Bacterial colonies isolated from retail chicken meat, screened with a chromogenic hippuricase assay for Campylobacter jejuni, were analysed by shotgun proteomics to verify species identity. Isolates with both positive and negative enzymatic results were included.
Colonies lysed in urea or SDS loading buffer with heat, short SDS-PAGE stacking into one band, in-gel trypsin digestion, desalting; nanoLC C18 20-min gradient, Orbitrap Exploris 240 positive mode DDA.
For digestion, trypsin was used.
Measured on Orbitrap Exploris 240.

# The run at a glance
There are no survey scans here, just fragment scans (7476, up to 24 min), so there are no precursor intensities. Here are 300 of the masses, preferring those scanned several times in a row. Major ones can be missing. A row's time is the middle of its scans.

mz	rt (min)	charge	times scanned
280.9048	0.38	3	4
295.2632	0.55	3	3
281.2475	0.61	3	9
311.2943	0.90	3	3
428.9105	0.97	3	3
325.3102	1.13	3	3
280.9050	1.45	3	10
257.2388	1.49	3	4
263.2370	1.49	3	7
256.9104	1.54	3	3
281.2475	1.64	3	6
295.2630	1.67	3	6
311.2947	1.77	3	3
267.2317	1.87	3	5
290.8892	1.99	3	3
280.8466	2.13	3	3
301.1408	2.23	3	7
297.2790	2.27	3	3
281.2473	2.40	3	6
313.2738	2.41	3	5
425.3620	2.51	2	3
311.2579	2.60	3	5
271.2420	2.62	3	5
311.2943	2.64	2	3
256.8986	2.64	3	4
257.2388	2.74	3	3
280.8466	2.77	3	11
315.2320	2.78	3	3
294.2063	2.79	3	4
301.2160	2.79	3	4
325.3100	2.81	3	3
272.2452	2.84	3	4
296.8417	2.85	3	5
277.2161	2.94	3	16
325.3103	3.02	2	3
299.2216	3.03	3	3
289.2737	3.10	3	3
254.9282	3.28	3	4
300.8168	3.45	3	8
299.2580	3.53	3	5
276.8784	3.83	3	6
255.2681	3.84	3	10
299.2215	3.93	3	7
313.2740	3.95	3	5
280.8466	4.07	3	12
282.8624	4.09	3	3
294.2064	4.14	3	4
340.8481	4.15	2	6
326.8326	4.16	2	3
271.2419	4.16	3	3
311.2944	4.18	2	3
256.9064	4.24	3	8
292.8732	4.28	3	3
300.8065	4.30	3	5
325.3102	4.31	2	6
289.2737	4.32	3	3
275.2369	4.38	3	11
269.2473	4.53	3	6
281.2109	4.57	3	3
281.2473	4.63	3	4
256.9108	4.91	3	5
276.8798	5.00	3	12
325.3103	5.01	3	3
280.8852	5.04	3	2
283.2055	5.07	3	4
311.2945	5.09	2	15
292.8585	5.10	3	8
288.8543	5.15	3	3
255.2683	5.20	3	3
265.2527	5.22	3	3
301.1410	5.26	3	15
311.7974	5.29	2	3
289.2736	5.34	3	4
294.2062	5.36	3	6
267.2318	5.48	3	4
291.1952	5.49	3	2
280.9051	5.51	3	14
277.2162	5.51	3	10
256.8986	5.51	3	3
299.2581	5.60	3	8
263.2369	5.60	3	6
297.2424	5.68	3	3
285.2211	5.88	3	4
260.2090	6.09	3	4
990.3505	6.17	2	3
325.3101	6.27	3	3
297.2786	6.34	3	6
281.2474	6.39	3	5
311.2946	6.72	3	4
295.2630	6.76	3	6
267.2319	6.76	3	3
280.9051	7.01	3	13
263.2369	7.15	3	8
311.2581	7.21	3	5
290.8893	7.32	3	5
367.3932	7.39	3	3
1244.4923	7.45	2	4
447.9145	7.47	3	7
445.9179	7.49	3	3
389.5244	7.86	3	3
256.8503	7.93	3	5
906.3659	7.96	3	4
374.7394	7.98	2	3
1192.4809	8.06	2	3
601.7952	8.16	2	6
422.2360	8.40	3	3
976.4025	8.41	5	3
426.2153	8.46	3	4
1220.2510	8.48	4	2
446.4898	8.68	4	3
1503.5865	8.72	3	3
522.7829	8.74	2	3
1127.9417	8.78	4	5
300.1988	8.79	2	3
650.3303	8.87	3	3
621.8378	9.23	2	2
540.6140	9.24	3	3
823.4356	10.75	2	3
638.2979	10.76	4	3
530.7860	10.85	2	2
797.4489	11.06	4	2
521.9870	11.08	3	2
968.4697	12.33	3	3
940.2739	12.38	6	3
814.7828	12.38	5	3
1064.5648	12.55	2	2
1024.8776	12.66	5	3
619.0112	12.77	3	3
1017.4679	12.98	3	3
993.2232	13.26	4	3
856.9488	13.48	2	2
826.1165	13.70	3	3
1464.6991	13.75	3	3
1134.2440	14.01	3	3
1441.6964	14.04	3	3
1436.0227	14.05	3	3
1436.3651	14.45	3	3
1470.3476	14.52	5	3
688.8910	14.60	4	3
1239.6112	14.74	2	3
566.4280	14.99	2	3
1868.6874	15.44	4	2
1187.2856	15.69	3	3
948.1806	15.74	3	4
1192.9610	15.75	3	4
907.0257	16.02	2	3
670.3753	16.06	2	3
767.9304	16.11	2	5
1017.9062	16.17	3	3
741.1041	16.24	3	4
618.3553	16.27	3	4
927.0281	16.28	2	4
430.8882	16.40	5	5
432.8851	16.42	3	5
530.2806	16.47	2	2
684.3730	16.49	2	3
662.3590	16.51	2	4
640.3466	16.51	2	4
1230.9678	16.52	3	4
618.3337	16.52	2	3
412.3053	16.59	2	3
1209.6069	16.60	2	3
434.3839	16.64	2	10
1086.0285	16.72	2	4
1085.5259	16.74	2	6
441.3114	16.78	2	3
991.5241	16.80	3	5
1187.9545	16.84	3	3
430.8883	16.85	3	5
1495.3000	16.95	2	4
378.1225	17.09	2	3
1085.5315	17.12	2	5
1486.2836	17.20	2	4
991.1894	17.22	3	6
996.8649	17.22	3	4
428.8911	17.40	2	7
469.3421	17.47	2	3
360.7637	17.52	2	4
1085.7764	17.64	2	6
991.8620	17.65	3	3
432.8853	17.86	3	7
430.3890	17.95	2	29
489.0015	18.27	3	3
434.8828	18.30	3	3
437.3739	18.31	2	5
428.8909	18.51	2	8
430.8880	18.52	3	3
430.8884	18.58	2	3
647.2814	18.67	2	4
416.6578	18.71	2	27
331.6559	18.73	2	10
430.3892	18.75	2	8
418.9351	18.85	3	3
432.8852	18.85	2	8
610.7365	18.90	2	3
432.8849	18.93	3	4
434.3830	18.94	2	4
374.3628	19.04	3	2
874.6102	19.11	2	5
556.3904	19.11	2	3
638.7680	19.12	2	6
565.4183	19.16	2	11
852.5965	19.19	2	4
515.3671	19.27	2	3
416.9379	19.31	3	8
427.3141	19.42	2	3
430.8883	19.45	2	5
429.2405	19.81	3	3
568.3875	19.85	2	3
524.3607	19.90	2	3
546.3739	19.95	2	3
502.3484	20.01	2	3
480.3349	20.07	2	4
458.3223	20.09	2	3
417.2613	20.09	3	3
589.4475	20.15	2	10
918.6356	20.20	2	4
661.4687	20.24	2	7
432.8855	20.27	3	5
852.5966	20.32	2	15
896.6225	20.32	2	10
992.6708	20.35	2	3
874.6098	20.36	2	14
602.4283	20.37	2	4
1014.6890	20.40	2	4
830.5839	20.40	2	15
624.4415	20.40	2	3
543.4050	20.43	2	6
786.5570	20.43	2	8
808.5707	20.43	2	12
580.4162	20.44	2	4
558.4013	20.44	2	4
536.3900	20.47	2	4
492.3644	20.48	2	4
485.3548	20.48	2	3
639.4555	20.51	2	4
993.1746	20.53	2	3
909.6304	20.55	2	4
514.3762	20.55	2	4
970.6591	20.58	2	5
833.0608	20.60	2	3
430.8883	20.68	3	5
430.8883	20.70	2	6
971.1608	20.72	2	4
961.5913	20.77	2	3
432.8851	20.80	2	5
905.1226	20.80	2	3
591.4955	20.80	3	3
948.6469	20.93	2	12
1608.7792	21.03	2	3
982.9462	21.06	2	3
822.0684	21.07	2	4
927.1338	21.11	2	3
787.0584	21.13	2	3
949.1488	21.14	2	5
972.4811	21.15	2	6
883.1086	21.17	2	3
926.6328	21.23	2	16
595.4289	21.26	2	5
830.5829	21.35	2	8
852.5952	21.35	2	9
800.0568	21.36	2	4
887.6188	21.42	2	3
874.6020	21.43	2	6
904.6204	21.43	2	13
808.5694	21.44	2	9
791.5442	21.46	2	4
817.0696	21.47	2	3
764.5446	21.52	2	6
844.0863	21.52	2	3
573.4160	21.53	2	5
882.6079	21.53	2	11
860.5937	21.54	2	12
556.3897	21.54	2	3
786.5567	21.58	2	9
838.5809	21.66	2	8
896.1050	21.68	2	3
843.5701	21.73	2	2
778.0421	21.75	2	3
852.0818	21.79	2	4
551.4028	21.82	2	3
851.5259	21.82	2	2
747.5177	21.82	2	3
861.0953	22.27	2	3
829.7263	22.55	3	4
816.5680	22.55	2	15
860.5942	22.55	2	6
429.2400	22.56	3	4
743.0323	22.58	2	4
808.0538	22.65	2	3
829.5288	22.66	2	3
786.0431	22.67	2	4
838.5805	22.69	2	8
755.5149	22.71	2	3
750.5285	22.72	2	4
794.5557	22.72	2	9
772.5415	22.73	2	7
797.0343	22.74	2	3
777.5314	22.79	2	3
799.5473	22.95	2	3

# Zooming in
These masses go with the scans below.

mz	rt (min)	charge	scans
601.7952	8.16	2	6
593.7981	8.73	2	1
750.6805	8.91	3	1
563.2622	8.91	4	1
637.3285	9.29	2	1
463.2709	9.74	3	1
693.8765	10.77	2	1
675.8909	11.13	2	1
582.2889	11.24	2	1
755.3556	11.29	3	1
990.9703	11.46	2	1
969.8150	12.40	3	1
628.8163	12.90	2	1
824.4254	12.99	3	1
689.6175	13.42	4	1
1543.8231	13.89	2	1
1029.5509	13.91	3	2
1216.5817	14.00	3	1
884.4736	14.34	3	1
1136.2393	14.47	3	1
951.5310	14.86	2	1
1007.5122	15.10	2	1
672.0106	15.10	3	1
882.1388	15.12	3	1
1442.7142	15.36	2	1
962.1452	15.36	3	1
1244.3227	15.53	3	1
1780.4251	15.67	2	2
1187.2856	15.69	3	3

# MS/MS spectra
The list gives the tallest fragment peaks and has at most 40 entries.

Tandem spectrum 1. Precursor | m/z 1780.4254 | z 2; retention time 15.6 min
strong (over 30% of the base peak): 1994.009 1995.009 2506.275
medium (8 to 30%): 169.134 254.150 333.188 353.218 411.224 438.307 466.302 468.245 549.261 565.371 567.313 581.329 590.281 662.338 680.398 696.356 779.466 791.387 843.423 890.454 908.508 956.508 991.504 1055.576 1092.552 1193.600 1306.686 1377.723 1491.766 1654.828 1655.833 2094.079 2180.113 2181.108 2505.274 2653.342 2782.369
Peak labels: 333.188 y3 +GTR, 549.261 y5 +SE, 791.387 y7 +EL, 890.454 y8 +V, 991.504 y9 +T, 1092.552 y10 +T, 1193.600 y11 +T, 1306.686 y12 +L, 1377.723 y13 +A, 1491.766 y14 +N, 1654.828 y15 +Y, 1994.009 y18 +PEI, 2180.113 y20 +SV, 2505.274 y23 +PLD, 466.302 b5, 565.371 b6 +V, 680.398 b7 +D, 779.466 b8 +V, 908.508 b9 +E, 1055.576 b10 +F, 438.307 a5, 254.150 internal-GPV, 353.218 internal-GPVV, 411.224 internal-PVVD, 1655.833 y15 isotope, 1995.009 y18 isotope, 2181.108 y20 isotope, 2506.275 y23 isotope
Likeliest peptide: VIGPVVDVEFPLDSVPEIYNALTTTVELSEGTR
Match probability: 0.99

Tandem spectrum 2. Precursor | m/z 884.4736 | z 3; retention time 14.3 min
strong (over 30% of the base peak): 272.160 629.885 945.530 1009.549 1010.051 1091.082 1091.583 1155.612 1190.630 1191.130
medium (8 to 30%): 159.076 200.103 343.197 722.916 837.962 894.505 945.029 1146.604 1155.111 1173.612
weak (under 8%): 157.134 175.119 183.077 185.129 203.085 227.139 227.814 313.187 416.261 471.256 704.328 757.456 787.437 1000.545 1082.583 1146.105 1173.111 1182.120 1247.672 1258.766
Peak labels: 175.119 y1 +R, 416.261 y4 +ALG, 757.456 y7 +LVE, 1258.766 y11, 629.885 y11++, 722.916 y13++ +AD, 787.437 y14++ +E, 837.962 y15++ +T, 894.505 y16++ +L, 945.029 y17++ +T, 1009.549 y18++ +E, 1091.082 y19++ +Y, 1155.111 y20++ +Q, 1190.630 y21++ +A, 159.076 b2 +SA, 272.160 b3 +I, 343.197 b4 +A, 471.256 b5 +Q, 1000.545 y18-H2O++, 1146.105 y20-H2O++, 1146.604 y20-NH3++, 1182.120 y21-NH3++, 157.134 internal-AI-CO, 185.129 internal-AI, 200.103 internal-AQ, 313.187 internal-IAQ, 945.530 y17++ isotope, 1010.051 y18++ isotope, 1091.583 y19++ isotope, 1155.612 y20++ isotope, 1191.130 y21++ isotope
Likeliest peptide: SAIAQYETLTEADVRFVLVEALGR
Match probability: 0.99

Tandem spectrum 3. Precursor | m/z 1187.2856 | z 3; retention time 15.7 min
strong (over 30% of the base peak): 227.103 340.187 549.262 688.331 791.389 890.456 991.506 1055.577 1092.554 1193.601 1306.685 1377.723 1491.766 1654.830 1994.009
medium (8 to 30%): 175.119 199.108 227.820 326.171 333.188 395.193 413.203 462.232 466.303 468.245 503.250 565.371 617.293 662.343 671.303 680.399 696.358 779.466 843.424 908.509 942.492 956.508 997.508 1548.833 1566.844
Same neutral mass as scan 1, in a different charge state and at about the same time. Shared peaks include that scan's y9, y10, y11, y12, y13, y14, y15 and y18.
Peak labels: 175.119 y1 +R, 333.188 y3 +GT, 462.232 y4 +E, 549.262 y5 +S, 662.343 y6 +L, 791.389 y7 +E, 890.456 y8 +V, 991.506 y9 +T, 1092.554 y10 +T, 1193.601 y11 +T, 1306.685 y12 +L, 1377.723 y13 +A, 1491.766 y14 +N, 1654.830 y15 +Y, 1994.009 y18 +PEI, 997.508 y18++, 466.303 b5, 565.371 b6 +V, 680.399 b7 +D, 779.466 b8 +V, 908.509 b9 +E, 1055.577 b10 +F, 1566.844 b15, 1548.833 b15-H2O, 199.108 internal-PE-CO, 227.103 internal-PE, 326.171 internal-PLD, 340.187 internal-PEI, 413.203 internal-PLDS, 503.250 internal-PEIY, 617.293 internal-PEIYN, 688.331 internal-PEIYNA
Likeliest peptide: VIGPVVDVEFPLDSVPEIYNALTTTVELSEGTR
Match probability: 0.99

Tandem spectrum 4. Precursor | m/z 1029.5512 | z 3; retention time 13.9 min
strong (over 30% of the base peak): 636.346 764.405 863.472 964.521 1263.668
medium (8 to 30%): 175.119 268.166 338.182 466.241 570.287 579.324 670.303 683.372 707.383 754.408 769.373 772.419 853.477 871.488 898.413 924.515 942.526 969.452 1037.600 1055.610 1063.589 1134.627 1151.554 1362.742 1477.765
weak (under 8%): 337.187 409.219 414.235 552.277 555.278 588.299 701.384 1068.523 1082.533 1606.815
Peak labels: 175.119 y1 +R, 338.182 y2 +Y, 409.219 y3 +A, 466.241 y4 +G, 579.324 y5 +L, 636.346 y6 +G, 707.383 y7 +A, 764.405 y8 +G, 863.472 y9 +V, 964.521 y10 +T, 1063.589 y11 +V, 1134.627 y12 +A, 1263.668 y13 +E, 1362.742 y14 +V, 1477.765 y15 +D, 1606.815 y16 +E, 871.488 b10, 942.526 b11 +A, 1055.610 b12 +L, 853.477 b10-H2O, 924.515 b11-H2O, 1037.600 b12-H2O, 268.166 internal-PVA, 555.278 internal-PVASAE
Likeliest peptide: ALSGASSIALALPVASAEDVEAVTVGAGLGAYR
Match probability: 0.99

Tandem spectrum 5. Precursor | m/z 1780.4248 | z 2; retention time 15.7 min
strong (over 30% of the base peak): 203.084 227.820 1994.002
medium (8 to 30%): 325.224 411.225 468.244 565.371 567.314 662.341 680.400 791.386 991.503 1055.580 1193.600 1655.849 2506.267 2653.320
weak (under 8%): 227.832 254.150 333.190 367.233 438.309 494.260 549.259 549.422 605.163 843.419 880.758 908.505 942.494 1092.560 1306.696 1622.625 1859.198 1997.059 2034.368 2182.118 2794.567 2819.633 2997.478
Same neutral mass as scan 3, at another charge and at about the same time. Recurring here: that scan's y5, y6, y7, y9, y10, y11, y12 and y18.
Peak labels: 333.190 y3 +GTR, 549.259 y5 +SE, 662.341 y6 +L, 791.386 y7 +E, 991.503 y9 +TV, 1092.560 y10 +T, 1193.600 y11 +T, 1306.696 y12 +L, 1994.002 y18, 367.233 b4, 565.371 b6 +VV, 680.400 b7 +D, 908.505 b9 +VE, 1055.580 b10 +F, 2653.320 b25-NH3, 254.150 internal-GPV, 411.225 internal-PVVD
Likeliest peptide: VIGPVVDVEFPLDSVPEIYNALTTTVELSEGTR
Match probability: 0.90

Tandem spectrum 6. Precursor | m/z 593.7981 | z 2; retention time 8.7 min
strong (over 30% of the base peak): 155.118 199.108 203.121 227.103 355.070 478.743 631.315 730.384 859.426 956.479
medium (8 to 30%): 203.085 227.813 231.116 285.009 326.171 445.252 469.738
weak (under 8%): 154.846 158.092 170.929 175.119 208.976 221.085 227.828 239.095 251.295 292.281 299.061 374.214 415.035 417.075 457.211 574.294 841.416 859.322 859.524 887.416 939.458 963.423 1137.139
Peak labels: 175.119 y1 +R, 374.214 y3 +QA, 445.252 y4 +A, 574.294 y5 +E, 631.315 y6 +G, 730.384 y7 +V, 859.426 y8 +E, 956.479 y9 +P, 478.743 y9++, 231.116 b2 +VM, 457.211 b4 +PE, 158.092 y1-NH3, 841.416 y8-H2O, 939.458 y9-NH3, 469.738 y9-H2O++, 203.121 a2, 199.108 internal-PE-CO, 227.103 internal-PE, 326.171 internal-PEV
Likeliest peptide: VMPEVGEAQAR
Match probability: 0.99

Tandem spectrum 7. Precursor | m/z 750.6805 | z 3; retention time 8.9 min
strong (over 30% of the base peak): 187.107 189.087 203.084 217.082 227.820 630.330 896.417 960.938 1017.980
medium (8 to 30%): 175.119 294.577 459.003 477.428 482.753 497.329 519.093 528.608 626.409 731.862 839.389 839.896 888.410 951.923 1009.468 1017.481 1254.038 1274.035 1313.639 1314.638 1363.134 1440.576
Peak labels: 175.119 y1 +R, 630.330 y9++, 839.389 y13++, 896.417 y14++ +N, 960.938 y15++ +E, 1017.481 y16++ +I, 217.082 b2 +SE, 189.087 a2, 839.896 y13++ isotope, 1017.980 y16++ isotope
Likeliest peptide: SEIENTDSDWDREKLQER
Match probability: 0.90

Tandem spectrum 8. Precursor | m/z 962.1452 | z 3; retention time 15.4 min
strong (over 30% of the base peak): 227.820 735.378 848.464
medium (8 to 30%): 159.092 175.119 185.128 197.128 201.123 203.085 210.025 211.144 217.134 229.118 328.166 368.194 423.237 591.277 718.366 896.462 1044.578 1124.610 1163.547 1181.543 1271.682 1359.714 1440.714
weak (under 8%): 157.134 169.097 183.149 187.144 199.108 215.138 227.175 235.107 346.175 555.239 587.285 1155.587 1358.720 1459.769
Peak labels: 175.119 y1 +R, 423.237 y3 +TF, 735.378 y6 +PTN, 368.194 y6++, 848.464 y7 +L, 1124.610 y9 +YL, 1271.682 y10 +F, 1358.720 y11 +S, 1459.769 y12 +T, 185.128 b2 +IA, 1181.543 b11, 587.285 b6-H2O, 1163.547 b11-H2O, 157.134 a2, 183.149 internal-LP-CO, 199.108 internal-PT, 201.123 internal-ID-CO, 211.144 internal-LP, 227.175 internal-LL, 229.118 internal-ID, 235.107 internal-SF, 328.166 internal-PFT-H2O, 346.175 internal-PFT, 1359.714 y11 isotope
Likeliest peptide: IATDGFIDSFNPFTSFYLLPTNTFR
Match probability: 0.90

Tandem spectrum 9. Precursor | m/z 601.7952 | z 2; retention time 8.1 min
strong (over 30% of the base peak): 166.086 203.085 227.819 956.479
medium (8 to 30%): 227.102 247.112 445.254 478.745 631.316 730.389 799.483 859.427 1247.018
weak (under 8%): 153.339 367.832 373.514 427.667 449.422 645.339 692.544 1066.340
Against scan 6, this peptide measures about 15.99 Da heavier. The peaks in common include that scan's y4, y6, y7, y8, y9 and y9++. Moved by the same mass: scan 6's b2 to 247.112.
Peak labels: 445.254 y4, 631.316 y6 +GE, 730.389 y7 +V, 859.427 y8 +E, 956.479 y9 +P, 478.745 y9++, 247.112 b2 +VM(ox), 227.102 internal-PE
Likeliest peptide: VM(ox)PEVGEAQAR
Match probability: 0.99

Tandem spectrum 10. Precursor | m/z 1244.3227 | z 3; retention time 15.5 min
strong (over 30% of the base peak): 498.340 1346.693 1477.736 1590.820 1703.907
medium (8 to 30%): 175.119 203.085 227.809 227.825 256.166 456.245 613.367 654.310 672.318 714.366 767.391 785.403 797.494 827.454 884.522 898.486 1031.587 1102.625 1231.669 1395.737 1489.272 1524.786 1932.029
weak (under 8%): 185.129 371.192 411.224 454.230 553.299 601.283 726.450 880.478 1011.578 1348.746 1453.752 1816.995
Peak labels: 175.119 y1 +R, 1395.737 y26++, 1231.669 y23-NH3++, 553.299 b6-H2O
Likeliest peptide: VDIAATLAADPDVVVIDDAFAGLDAKSTELVM(ox)SLLR
Match probability: 0.60

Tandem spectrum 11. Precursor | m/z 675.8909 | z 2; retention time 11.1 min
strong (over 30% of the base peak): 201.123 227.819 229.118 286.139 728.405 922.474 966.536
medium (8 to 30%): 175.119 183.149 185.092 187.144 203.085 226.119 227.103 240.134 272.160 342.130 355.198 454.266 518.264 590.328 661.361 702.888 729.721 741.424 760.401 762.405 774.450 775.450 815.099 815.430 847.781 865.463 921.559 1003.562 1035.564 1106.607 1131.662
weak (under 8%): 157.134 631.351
Peak labels: 175.119 y1 +R, 741.424 y6, 966.536 y8 +PQ, 272.160 b3 +TLG, 187.144 a2
Likeliest peptide: TLGLPQPVELQR
Match probability: 0.90
Likely interfering peptide: DLGIDPEKVNVNGGAIALGHPIGASGAR (4+, m/z 675.36): 229.118 b2, 286.139 b3, 631.351 y7, 728.405 y8, 865.463 y9, 1035.564 y11, 1106.607 y12

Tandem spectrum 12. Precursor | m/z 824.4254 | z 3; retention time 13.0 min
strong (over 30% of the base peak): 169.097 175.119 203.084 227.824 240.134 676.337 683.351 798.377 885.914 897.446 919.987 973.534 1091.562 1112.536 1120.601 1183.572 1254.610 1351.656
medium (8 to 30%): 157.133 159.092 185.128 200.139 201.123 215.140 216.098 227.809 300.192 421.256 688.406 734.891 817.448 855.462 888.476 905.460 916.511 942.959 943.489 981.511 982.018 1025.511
Peak labels: 175.119 y1 +R, 421.256 y3 +FV, 683.351 y5 +FD, 798.377 y6 +D, 897.446 y7 +V, 1025.511 y8 +Q, 1112.536 y9 +S, 1183.572 y10 +A, 1254.610 y11 +A, 1351.656 y12 +P, 676.337 y12++, 688.406 b6, 817.448 b7 +E, 916.511 b8 +V, 973.534 b9 +G, 1120.601 b10 +F, 169.097 internal-PA, 216.098 internal-SQ, 240.134 internal-PAA
Likeliest peptide: LGFKEIEVGFPAASQVDFDFVR
Match probability: 0.99

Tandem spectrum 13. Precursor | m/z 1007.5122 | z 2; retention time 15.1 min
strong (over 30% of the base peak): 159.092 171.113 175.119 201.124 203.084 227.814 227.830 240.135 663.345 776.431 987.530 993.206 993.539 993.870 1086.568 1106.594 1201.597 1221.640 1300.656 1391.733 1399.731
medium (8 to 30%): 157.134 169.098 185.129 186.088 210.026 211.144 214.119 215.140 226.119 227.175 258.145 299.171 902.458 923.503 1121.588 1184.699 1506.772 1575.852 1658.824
Peak labels: 175.119 y1 +R, 663.345 y5, 776.431 y6 +L, 923.503 y7 +F, 1086.568 y8 +Y, 1201.597 y9 +D, 1300.656 y10 +V, 1399.731 y11 +V, 171.113 b2 +AV, 258.145 b3 +S, 240.135 b3-H2O
Likeliest peptide: AVSVEEVVDYFLPYVER
Match probability: 0.99

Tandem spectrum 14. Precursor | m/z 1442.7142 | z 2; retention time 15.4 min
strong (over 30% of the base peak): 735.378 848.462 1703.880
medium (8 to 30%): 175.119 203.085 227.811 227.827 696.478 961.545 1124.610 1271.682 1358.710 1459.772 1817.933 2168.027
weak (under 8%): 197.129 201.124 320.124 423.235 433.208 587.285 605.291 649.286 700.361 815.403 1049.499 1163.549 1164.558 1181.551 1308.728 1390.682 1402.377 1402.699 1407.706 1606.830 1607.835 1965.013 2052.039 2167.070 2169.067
The same neutral mass as scan 8, at another charge and at about the same time. Recurring here: scan 8's y1, y3, y6, y7, y9, y10, y11 and y12.
Peak labels: 175.119 y1 +R, 423.235 y3 +TF, 735.378 y6 +PTN, 848.462 y7 +L, 961.545 y8 +L, 1124.610 y9 +Y, 1271.682 y10 +F, 1358.710 y11 +S, 1459.772 y12 +T, 1606.830 y13 +F, 1703.880 y14 +P, 1817.933 y15 +N, 1965.013 y16 +F, 2052.039 y17 +S, 2167.070 y18 +D, 605.291 b6, 1181.551 b11, 587.285 b6-H2O, 700.361 b7-H2O, 815.403 b8-H2O, 1049.499 b10-H2O, 1163.549 b11-H2O, 320.124 internal-DGF, 433.208 internal-DGFI, 1164.558 b11-H2O isotope, 1607.835 y13 isotope
Likeliest peptide: IATDGFIDSFNPFTSFYLLPTNTFR
Match probability: 0.99

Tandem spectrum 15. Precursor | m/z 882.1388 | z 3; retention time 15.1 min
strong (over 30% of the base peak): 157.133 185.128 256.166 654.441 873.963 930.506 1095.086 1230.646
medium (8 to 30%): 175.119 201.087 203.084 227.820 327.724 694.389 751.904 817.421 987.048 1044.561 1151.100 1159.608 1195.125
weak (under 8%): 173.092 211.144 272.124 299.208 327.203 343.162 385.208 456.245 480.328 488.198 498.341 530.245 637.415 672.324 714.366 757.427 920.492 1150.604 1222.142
Peak labels: 175.119 y1 +R, 654.441 y5, 327.724 y5++, 694.389 y12++, 751.904 y13++ +D, 817.421 y14++ +M, 873.963 y15++ +L, 930.506 y16++ +L, 987.048 y17++ +I, 1044.561 y18++ +D, 1095.086 y19++ +T, 1159.608 y20++ +E, 1195.125 y21++ +A, 1230.646 y22++ +A, 185.128 b2 +AL, 256.166 b3 +A, 327.203 b4 +A, 456.245 b5 +E, 672.324 b7 +TD, 637.415 y5-NH3, 1150.604 y20-H2O++, 1151.100 y20-NH3++, 157.133 a2, 299.208 a4, 173.092 internal-AE-CO, 201.087 internal-AE, 211.144 internal-PL, 272.124 internal-AAE, 385.208 internal-LAAE, 480.328 internal-PLIR
Likeliest peptide: ALAAETDILLMDEAFSALDPLIRR
Match probability: 0.99

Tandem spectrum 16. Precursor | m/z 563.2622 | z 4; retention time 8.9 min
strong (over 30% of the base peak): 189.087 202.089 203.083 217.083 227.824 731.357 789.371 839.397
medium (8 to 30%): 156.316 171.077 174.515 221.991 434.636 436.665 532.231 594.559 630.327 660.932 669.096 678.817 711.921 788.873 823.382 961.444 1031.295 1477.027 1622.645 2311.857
The same neutral mass as scan 7, in a different charge state and at about the same time. Shared peaks include that scan's b2, y9++ and y13++.
Peak labels: 630.327 y9++, 731.357 y11++ +SD, 788.873 y12++ +D, 839.397 y13++ +T, 217.083 b2 +SE, 189.087 a2, 789.371 y12++ isotope
Likeliest peptide: SEIENTDSDWDREKLQER
Match probability: 0.90

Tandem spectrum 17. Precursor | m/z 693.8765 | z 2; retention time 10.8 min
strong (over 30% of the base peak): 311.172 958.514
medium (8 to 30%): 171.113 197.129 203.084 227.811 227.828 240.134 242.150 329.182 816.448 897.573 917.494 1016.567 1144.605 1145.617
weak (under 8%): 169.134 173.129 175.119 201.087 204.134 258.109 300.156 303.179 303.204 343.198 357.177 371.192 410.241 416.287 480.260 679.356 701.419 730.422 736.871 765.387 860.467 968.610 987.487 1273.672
Peak labels: 204.134 y2 +GK, 303.204 y3 +V, 416.287 y4 +L, 701.419 y7 +GDI, 816.448 y8 +D, 917.494 y9 +T, 1016.567 y10 +V, 1273.672 y13 +GAE, 171.113 b2 +IG, 242.150 b3 +A, 371.192 b4 +E, 343.198 a4, 258.109 internal-GAE, 300.156 internal-AEV, 357.177 internal-GAEV
Likeliest peptide: IGAEVTDGDILVGK
Match probability: 0.99

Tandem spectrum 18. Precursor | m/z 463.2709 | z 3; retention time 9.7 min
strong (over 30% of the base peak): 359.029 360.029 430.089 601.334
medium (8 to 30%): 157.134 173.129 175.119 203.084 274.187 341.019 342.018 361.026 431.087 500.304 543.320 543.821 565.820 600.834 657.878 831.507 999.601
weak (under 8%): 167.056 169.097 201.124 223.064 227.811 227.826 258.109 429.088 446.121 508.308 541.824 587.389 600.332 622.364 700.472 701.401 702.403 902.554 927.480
Peak labels: 587.389 y5, 700.472 y6 +L, 831.507 y7 +M, 902.554 y8 +A, 999.601 y9 +P, 500.304 y9++, 201.124 b2 +IS, 541.824 y10-H2O++, 173.129 a2
Likeliest peptide: ISSTPAMLAQLKK
Match probability: 0.98

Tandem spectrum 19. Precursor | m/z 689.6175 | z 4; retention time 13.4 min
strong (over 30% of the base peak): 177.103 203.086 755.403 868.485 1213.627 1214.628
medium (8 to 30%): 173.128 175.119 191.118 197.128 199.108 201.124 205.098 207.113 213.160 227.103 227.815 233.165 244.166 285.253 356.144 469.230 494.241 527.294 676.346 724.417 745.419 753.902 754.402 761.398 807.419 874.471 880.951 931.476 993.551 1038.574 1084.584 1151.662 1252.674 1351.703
Peak labels: 244.166 y2 +PK, 191.118 y3++ +H, 724.417 y6 +PVF, 1038.574 y10, 1151.662 y11 +L, 753.902 y14++ +PEE, 527.294 b5, 755.403 b7 +LD, 868.485 b8 +L, 931.476 b17++, 1084.584 b10-H2O, 356.144 internal-PEE, 469.230 internal-PEEL, 754.402 y14++ isotope
Likeliest peptide: RLGAELDLFSFPEELGSGLPVFHPK
Match probability: 0.90

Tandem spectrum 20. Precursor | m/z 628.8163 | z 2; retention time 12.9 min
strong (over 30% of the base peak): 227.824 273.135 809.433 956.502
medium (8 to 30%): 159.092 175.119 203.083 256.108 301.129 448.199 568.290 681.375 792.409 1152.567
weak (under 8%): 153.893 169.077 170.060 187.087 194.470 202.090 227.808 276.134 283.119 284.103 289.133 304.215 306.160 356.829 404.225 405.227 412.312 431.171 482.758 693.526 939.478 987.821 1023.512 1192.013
Peak labels: 175.119 y1 +R, 306.160 y2 +M, 405.227 y3 +V, 568.290 y4 +Y, 681.375 y5 +L, 809.433 y6 +Q, 956.502 y7 +F, 301.129 b2 +NW, 448.199 b3 +F, 289.133 y2-NH3, 276.134 y4-NH3++, 792.409 y6-NH3, 939.478 y7-NH3, 283.119 b2-H2O, 284.103 b2-NH3, 431.171 b3-NH3, 273.135 a2, 159.092 Imm-W
Likeliest peptide: NWFQLYVMR
Match probability: 0.99

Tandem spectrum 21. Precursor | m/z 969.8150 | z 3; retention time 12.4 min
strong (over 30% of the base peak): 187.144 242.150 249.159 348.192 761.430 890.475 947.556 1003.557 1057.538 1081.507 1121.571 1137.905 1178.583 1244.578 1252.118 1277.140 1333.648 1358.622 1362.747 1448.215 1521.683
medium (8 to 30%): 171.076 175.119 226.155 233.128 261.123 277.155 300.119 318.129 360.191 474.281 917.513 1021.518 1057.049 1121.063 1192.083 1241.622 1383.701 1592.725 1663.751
Peak labels: 175.119 y1 +R, 761.430 y7, 890.475 y8 +E, 1003.557 y9 +I, 1362.747 y12 +PYV, 1021.518 y18++, 1057.049 y19++ +A, 1121.063 y20++ +Q, 1178.583 y21++ +D, 1252.118 y22++ +F, 1333.648 y23++ +Y, 242.150 b2 +LQ, 360.191 internal-PYV, 1121.571 y20++ isotope
Likeliest peptide: LQYFDQASGDRYTPYVIEPAFGLTR
Match probability: 0.90

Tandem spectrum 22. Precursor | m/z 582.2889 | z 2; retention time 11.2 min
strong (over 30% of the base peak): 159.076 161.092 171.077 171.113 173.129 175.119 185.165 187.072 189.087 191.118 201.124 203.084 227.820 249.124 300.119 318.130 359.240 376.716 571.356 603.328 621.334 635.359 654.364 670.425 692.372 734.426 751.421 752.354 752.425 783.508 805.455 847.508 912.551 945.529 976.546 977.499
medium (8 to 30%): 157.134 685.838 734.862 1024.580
Peak labels: 175.119 y1 +R, 359.240 y3 +LA, 621.334 y5 +FD, 692.372 y6 +A, 805.455 y7 +L, 977.499 y9 +GD, 187.072 b2 +GE, 603.328 y5-H2O, 159.076 a2
Likeliest peptide: GEGDLAFDLAR
Match probability: 0.99

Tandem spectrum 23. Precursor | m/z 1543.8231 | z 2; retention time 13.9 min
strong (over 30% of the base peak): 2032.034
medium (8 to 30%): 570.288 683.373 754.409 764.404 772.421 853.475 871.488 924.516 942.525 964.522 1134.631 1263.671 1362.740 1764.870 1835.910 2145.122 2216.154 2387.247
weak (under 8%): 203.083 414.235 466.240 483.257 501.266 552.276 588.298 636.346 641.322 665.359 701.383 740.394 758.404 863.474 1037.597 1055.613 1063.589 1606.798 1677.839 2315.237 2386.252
Same neutral mass as scan 4, at another charge and at about the same time. Recurring here: scan 4's y8, y9, y10, y11, y12, y13, y14 and y16.
Peak labels: 466.240 y4, 636.346 y6 +GL, 764.404 y8 +GA, 863.474 y9 +V, 964.522 y10 +T, 1063.589 y11 +V, 1134.631 y12 +A, 1263.671 y13 +E, 1362.740 y14 +V, 1606.798 y16 +ED, 1677.839 y17 +A, 1764.870 y18 +S, 1835.910 y19 +A, 2032.034 y21 +PV, 2145.122 y22 +L, 2216.154 y23 +A, 758.404 b9, 871.488 b10 +L, 942.525 b11 +A, 1055.613 b12 +L, 740.394 b9-H2O, 853.475 b10-H2O, 924.516 b11-H2O, 1037.597 b12-H2O
Likeliest peptide: ALSGASSIALALPVASAEDVEAVTVGAGLGAYR
Match probability: 0.99

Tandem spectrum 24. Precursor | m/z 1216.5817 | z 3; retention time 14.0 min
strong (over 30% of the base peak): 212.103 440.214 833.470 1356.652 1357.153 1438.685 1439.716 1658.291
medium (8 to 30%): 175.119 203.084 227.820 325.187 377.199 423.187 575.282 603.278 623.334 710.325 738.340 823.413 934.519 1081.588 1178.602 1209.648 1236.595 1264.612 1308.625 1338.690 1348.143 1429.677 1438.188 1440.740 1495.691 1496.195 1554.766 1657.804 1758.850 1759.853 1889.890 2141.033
Peak labels: 175.119 y1 +R, 377.199 y3 +MA, 623.334 y5 +FV, 833.470 y7 +PI, 934.519 y8 +T, 1081.588 y9 +F, 1209.648 y10 +Q, 1338.690 y11 +E, 1554.766 y13 +DT, 1264.612 y22++, 1356.652 y24++ +PS, 1438.188 y25++ +Y, 1495.691 y26++ +D, 1758.850 b16, 1889.890 b17 +M, 1348.143 y24-NH3++, 1429.677 y25-NH3++, 203.084 internal-MA, 212.103 internal-PN, 325.187 internal-PNL, 440.214 internal-PNLD, 603.278 internal-PNLDY, 1357.153 y24++ isotope, 1438.685 y25++ isotope, 1496.195 y26++ isotope, 1759.853 b16 isotope
Likeliest peptide: GIYPNLDYPSGPAYHLMGFDTEQFTPIFVMAR
Match probability: 0.99

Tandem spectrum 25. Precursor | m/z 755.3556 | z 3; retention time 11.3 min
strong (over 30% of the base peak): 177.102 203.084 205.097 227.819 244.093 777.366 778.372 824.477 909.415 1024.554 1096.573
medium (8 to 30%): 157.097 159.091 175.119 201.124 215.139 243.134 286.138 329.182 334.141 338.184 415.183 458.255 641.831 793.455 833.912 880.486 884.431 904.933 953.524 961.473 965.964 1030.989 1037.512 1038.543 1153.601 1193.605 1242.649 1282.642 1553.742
Peak labels: 338.184 y2 +RY, 778.372 y6, 909.415 y7 +M, 1037.512 y8 +K, 1193.605 y10 +GV, 1553.742 y14, 777.366 y14++, 833.912 y15++ +L, 884.431 y16++ +T, 965.964 y17++ +Y, 205.097 b2 +GF, 334.141 b3 +E, 177.102 a2, 286.138 internal-EGV
Likeliest peptide: GFEYTLGSSEGVKMPEVDRY
Match probability: 0.99

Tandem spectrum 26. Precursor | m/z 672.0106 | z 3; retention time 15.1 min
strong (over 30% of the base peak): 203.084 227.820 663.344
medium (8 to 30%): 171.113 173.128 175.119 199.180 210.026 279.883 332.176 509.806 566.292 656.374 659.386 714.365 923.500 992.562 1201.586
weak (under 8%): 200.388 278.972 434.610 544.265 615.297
Same neutral mass as scan 13, at another charge and at about the same time. The peaks in common include that scan's b2, y1, y5, y7 and y9.
Peak labels: 175.119 y1 +R, 566.292 y4 +YVE, 663.344 y5 +P, 332.176 y5++, 923.500 y7 +FL, 1201.586 y9 +DY, 171.113 b2 +AV, 615.297 b6, 714.365 b7 +V
Likeliest peptide: AVSVEEVVDYFLPYVER
Match probability: 0.99

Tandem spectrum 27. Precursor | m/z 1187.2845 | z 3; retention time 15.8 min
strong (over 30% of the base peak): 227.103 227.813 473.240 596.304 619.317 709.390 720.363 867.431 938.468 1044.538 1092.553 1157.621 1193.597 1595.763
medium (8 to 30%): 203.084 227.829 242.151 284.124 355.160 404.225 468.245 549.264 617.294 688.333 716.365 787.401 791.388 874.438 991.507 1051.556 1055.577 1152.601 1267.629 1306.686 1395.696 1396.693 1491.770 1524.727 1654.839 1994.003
The same precursor as scan 3 and at about the same time. Shared peaks include scan 3's y7, y9, y10, y11, y12, y14, y15 and y18.
Peak labels: 549.264 y5, 791.388 y7 +EL, 991.507 y9 +TV, 1092.553 y10 +T, 1193.597 y11 +T, 1306.686 y12 +L, 1491.770 y14 +NA, 1654.839 y15 +Y, 1994.003 y18 +PEI, 1055.577 b10, 473.240 internal-VEFP, 617.294 internal-PEIYN, 688.333 internal-PEIYNA
Likeliest peptide: VIGPVVDVEFPLDSVPEIYNALTTTVELSEGTR
Match probability: 0.90

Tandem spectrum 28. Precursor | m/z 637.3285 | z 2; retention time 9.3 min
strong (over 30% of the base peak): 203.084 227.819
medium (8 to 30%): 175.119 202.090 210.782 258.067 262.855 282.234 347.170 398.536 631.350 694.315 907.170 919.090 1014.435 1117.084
Peak labels: 175.119 y1 +R, 631.350 y6
Likeliest peptide: NTNEAIGQALSR
Match probability: 0.60

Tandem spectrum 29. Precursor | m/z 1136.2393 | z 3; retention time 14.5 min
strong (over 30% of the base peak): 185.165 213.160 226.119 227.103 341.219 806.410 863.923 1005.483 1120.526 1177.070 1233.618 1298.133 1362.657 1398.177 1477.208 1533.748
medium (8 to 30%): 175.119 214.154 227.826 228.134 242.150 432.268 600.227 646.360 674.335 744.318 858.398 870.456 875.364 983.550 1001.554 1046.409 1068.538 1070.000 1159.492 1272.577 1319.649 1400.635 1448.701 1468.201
Peak labels: 175.119 y1 +R, 432.268 y3 +RT, 646.360 y5 +VD, 806.410 y13++, 863.923 y14++ +D, 1005.483 y17++ +PAD, 1070.000 y18++ +E, 1120.526 y19++ +T, 1177.070 y20++ +L, 1233.618 y21++ +I, 1298.133 y22++ +E, 1362.657 y23++ +E, 1398.177 y24++ +A, 1448.701 y25++ +T, 1477.208 y26++ +G, 1533.748 y27++ +I, 213.160 b2 +IV, 341.219 b3 +Q, 1468.201 y26-H2O++, 185.165 a2, 214.154 internal-QI-CO, 227.103 internal-EP, 228.134 internal-VQ, 242.150 internal-QI
Likeliest peptide: IVQIGTAEEILTEPADDYIAEFVQDVDRTR
Match probability: 0.99

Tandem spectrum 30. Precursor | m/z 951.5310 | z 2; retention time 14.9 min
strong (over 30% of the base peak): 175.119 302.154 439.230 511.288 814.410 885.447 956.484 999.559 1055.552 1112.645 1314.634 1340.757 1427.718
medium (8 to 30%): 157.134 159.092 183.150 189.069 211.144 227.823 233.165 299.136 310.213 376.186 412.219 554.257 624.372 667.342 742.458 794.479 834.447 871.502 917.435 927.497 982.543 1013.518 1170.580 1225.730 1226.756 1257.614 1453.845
Peak labels: 175.119 y1 +R, 742.458 y7, 871.502 y8 +E, 999.559 y9 +Q, 1112.645 y10 +I, 1225.730 y11 +L, 1340.757 y12 +D, 1453.845 y13 +L, 189.069 b2 +GM, 302.154 b3 +L, 1314.634 b12-NH3, 1427.718 b13-NH3, 376.186 internal-FLD
Likeliest peptide: GMLFLDLIQEGNLGLIR
Match probability: 0.99

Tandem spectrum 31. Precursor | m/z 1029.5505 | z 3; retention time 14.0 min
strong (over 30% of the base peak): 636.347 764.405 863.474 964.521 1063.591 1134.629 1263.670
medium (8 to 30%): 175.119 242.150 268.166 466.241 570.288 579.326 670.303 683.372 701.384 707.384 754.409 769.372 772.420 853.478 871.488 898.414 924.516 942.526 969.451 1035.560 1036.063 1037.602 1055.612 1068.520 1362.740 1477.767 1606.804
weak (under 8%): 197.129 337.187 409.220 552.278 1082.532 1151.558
The same neutral mass as scan 23, in a different charge state and at about the same time. Shared peaks include scan 23's y8, y9, y10, y11, y12, y13, y14 and y16.
Peak labels: 175.119 y1 +R, 409.220 y3 +AY, 466.241 y4 +G, 579.326 y5 +L, 636.347 y6 +G, 707.384 y7 +A, 764.405 y8 +G, 863.474 y9 +V, 964.521 y10 +T, 1063.591 y11 +V, 1134.629 y12 +A, 1263.670 y13 +E, 1362.740 y14 +V, 1477.767 y15 +D, 1606.804 y16 +E, 871.488 b10, 942.526 b11 +A, 1055.612 b12 +L, 853.478 b10-H2O, 924.516 b11-H2O, 1037.602 b12-H2O, 197.129 internal-PV, 242.150 internal-AGL, 268.166 internal-PVA
Likeliest peptide: ALSGASSIALALPVASAEDVEAVTVGAGLGAYR
Match probability: 0.99

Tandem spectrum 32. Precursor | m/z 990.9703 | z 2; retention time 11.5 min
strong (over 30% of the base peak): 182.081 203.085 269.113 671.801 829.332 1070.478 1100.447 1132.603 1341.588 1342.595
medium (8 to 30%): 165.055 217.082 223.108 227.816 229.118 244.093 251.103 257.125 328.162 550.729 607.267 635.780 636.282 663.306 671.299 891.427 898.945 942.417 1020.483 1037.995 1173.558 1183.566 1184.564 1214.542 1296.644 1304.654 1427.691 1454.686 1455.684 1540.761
Peak labels: 1132.603 y11, 1304.654 y13 +GD, 257.125 b3 +AAN, 328.162 b4 +A
Likeliest peptide: AANAYDAGDPNTSLLSAMAK
Match probability: 0.60

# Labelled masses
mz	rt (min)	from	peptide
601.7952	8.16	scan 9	VM(ox)PEVGEAQAR
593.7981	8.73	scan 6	VMPEVGEAQAR
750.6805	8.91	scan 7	SEIENTDSDWDREKLQER
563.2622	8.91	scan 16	SEIENTDSDWDREKLQER
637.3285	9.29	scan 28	NTNEAIGQALSR (uncertain)
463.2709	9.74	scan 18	ISSTPAMLAQLKK
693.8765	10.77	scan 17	IGAEVTDGDILVGK
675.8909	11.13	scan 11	TLGLPQPVELQR
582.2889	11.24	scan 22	GEGDLAFDLAR
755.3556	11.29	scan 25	GFEYTLGSSEGVKMPEVDRY
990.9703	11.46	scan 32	AANAYDAGDPNTSLLSAMAK (uncertain)
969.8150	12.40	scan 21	LQYFDQASGDRYTPYVIEPAFGLTR
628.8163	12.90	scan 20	NWFQLYVMR
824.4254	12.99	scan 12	LGFKEIEVGFPAASQVDFDFVR
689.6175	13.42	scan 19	RLGAELDLFSFPEELGSGLPVFHPK
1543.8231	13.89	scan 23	ALSGASSIALALPVASAEDVEAVTVGAGLGAYR
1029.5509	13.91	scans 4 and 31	ALSGASSIALALPVASAEDVEAVTVGAGLGAYR
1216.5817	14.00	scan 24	GIYPNLDYPSGPAYHLMGFDTEQFTPIFVMAR
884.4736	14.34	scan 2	SAIAQYETLTEADVRFVLVEALGR
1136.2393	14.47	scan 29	IVQIGTAEEILTEPADDYIAEFVQDVDRTR
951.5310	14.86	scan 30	GMLFLDLIQEGNLGLIR
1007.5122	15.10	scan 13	AVSVEEVVDYFLPYVER
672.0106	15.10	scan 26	AVSVEEVVDYFLPYVER
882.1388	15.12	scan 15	ALAAETDILLMDEAFSALDPLIRR
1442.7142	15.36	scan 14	IATDGFIDSFNPFTSFYLLPTNTFR
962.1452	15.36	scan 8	IATDGFIDSFNPFTSFYLLPTNTFR
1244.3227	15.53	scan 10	VDIAATLAADPDVVVIDDAFAGLDAKSTELVM(ox)SLLR (uncertain)
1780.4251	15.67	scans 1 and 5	VIGPVVDVEFPLDSVPEIYNALTTTVELSEGTR
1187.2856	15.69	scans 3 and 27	VIGPVVDVEFPLDSVPEIYNALTTTVELSEGTR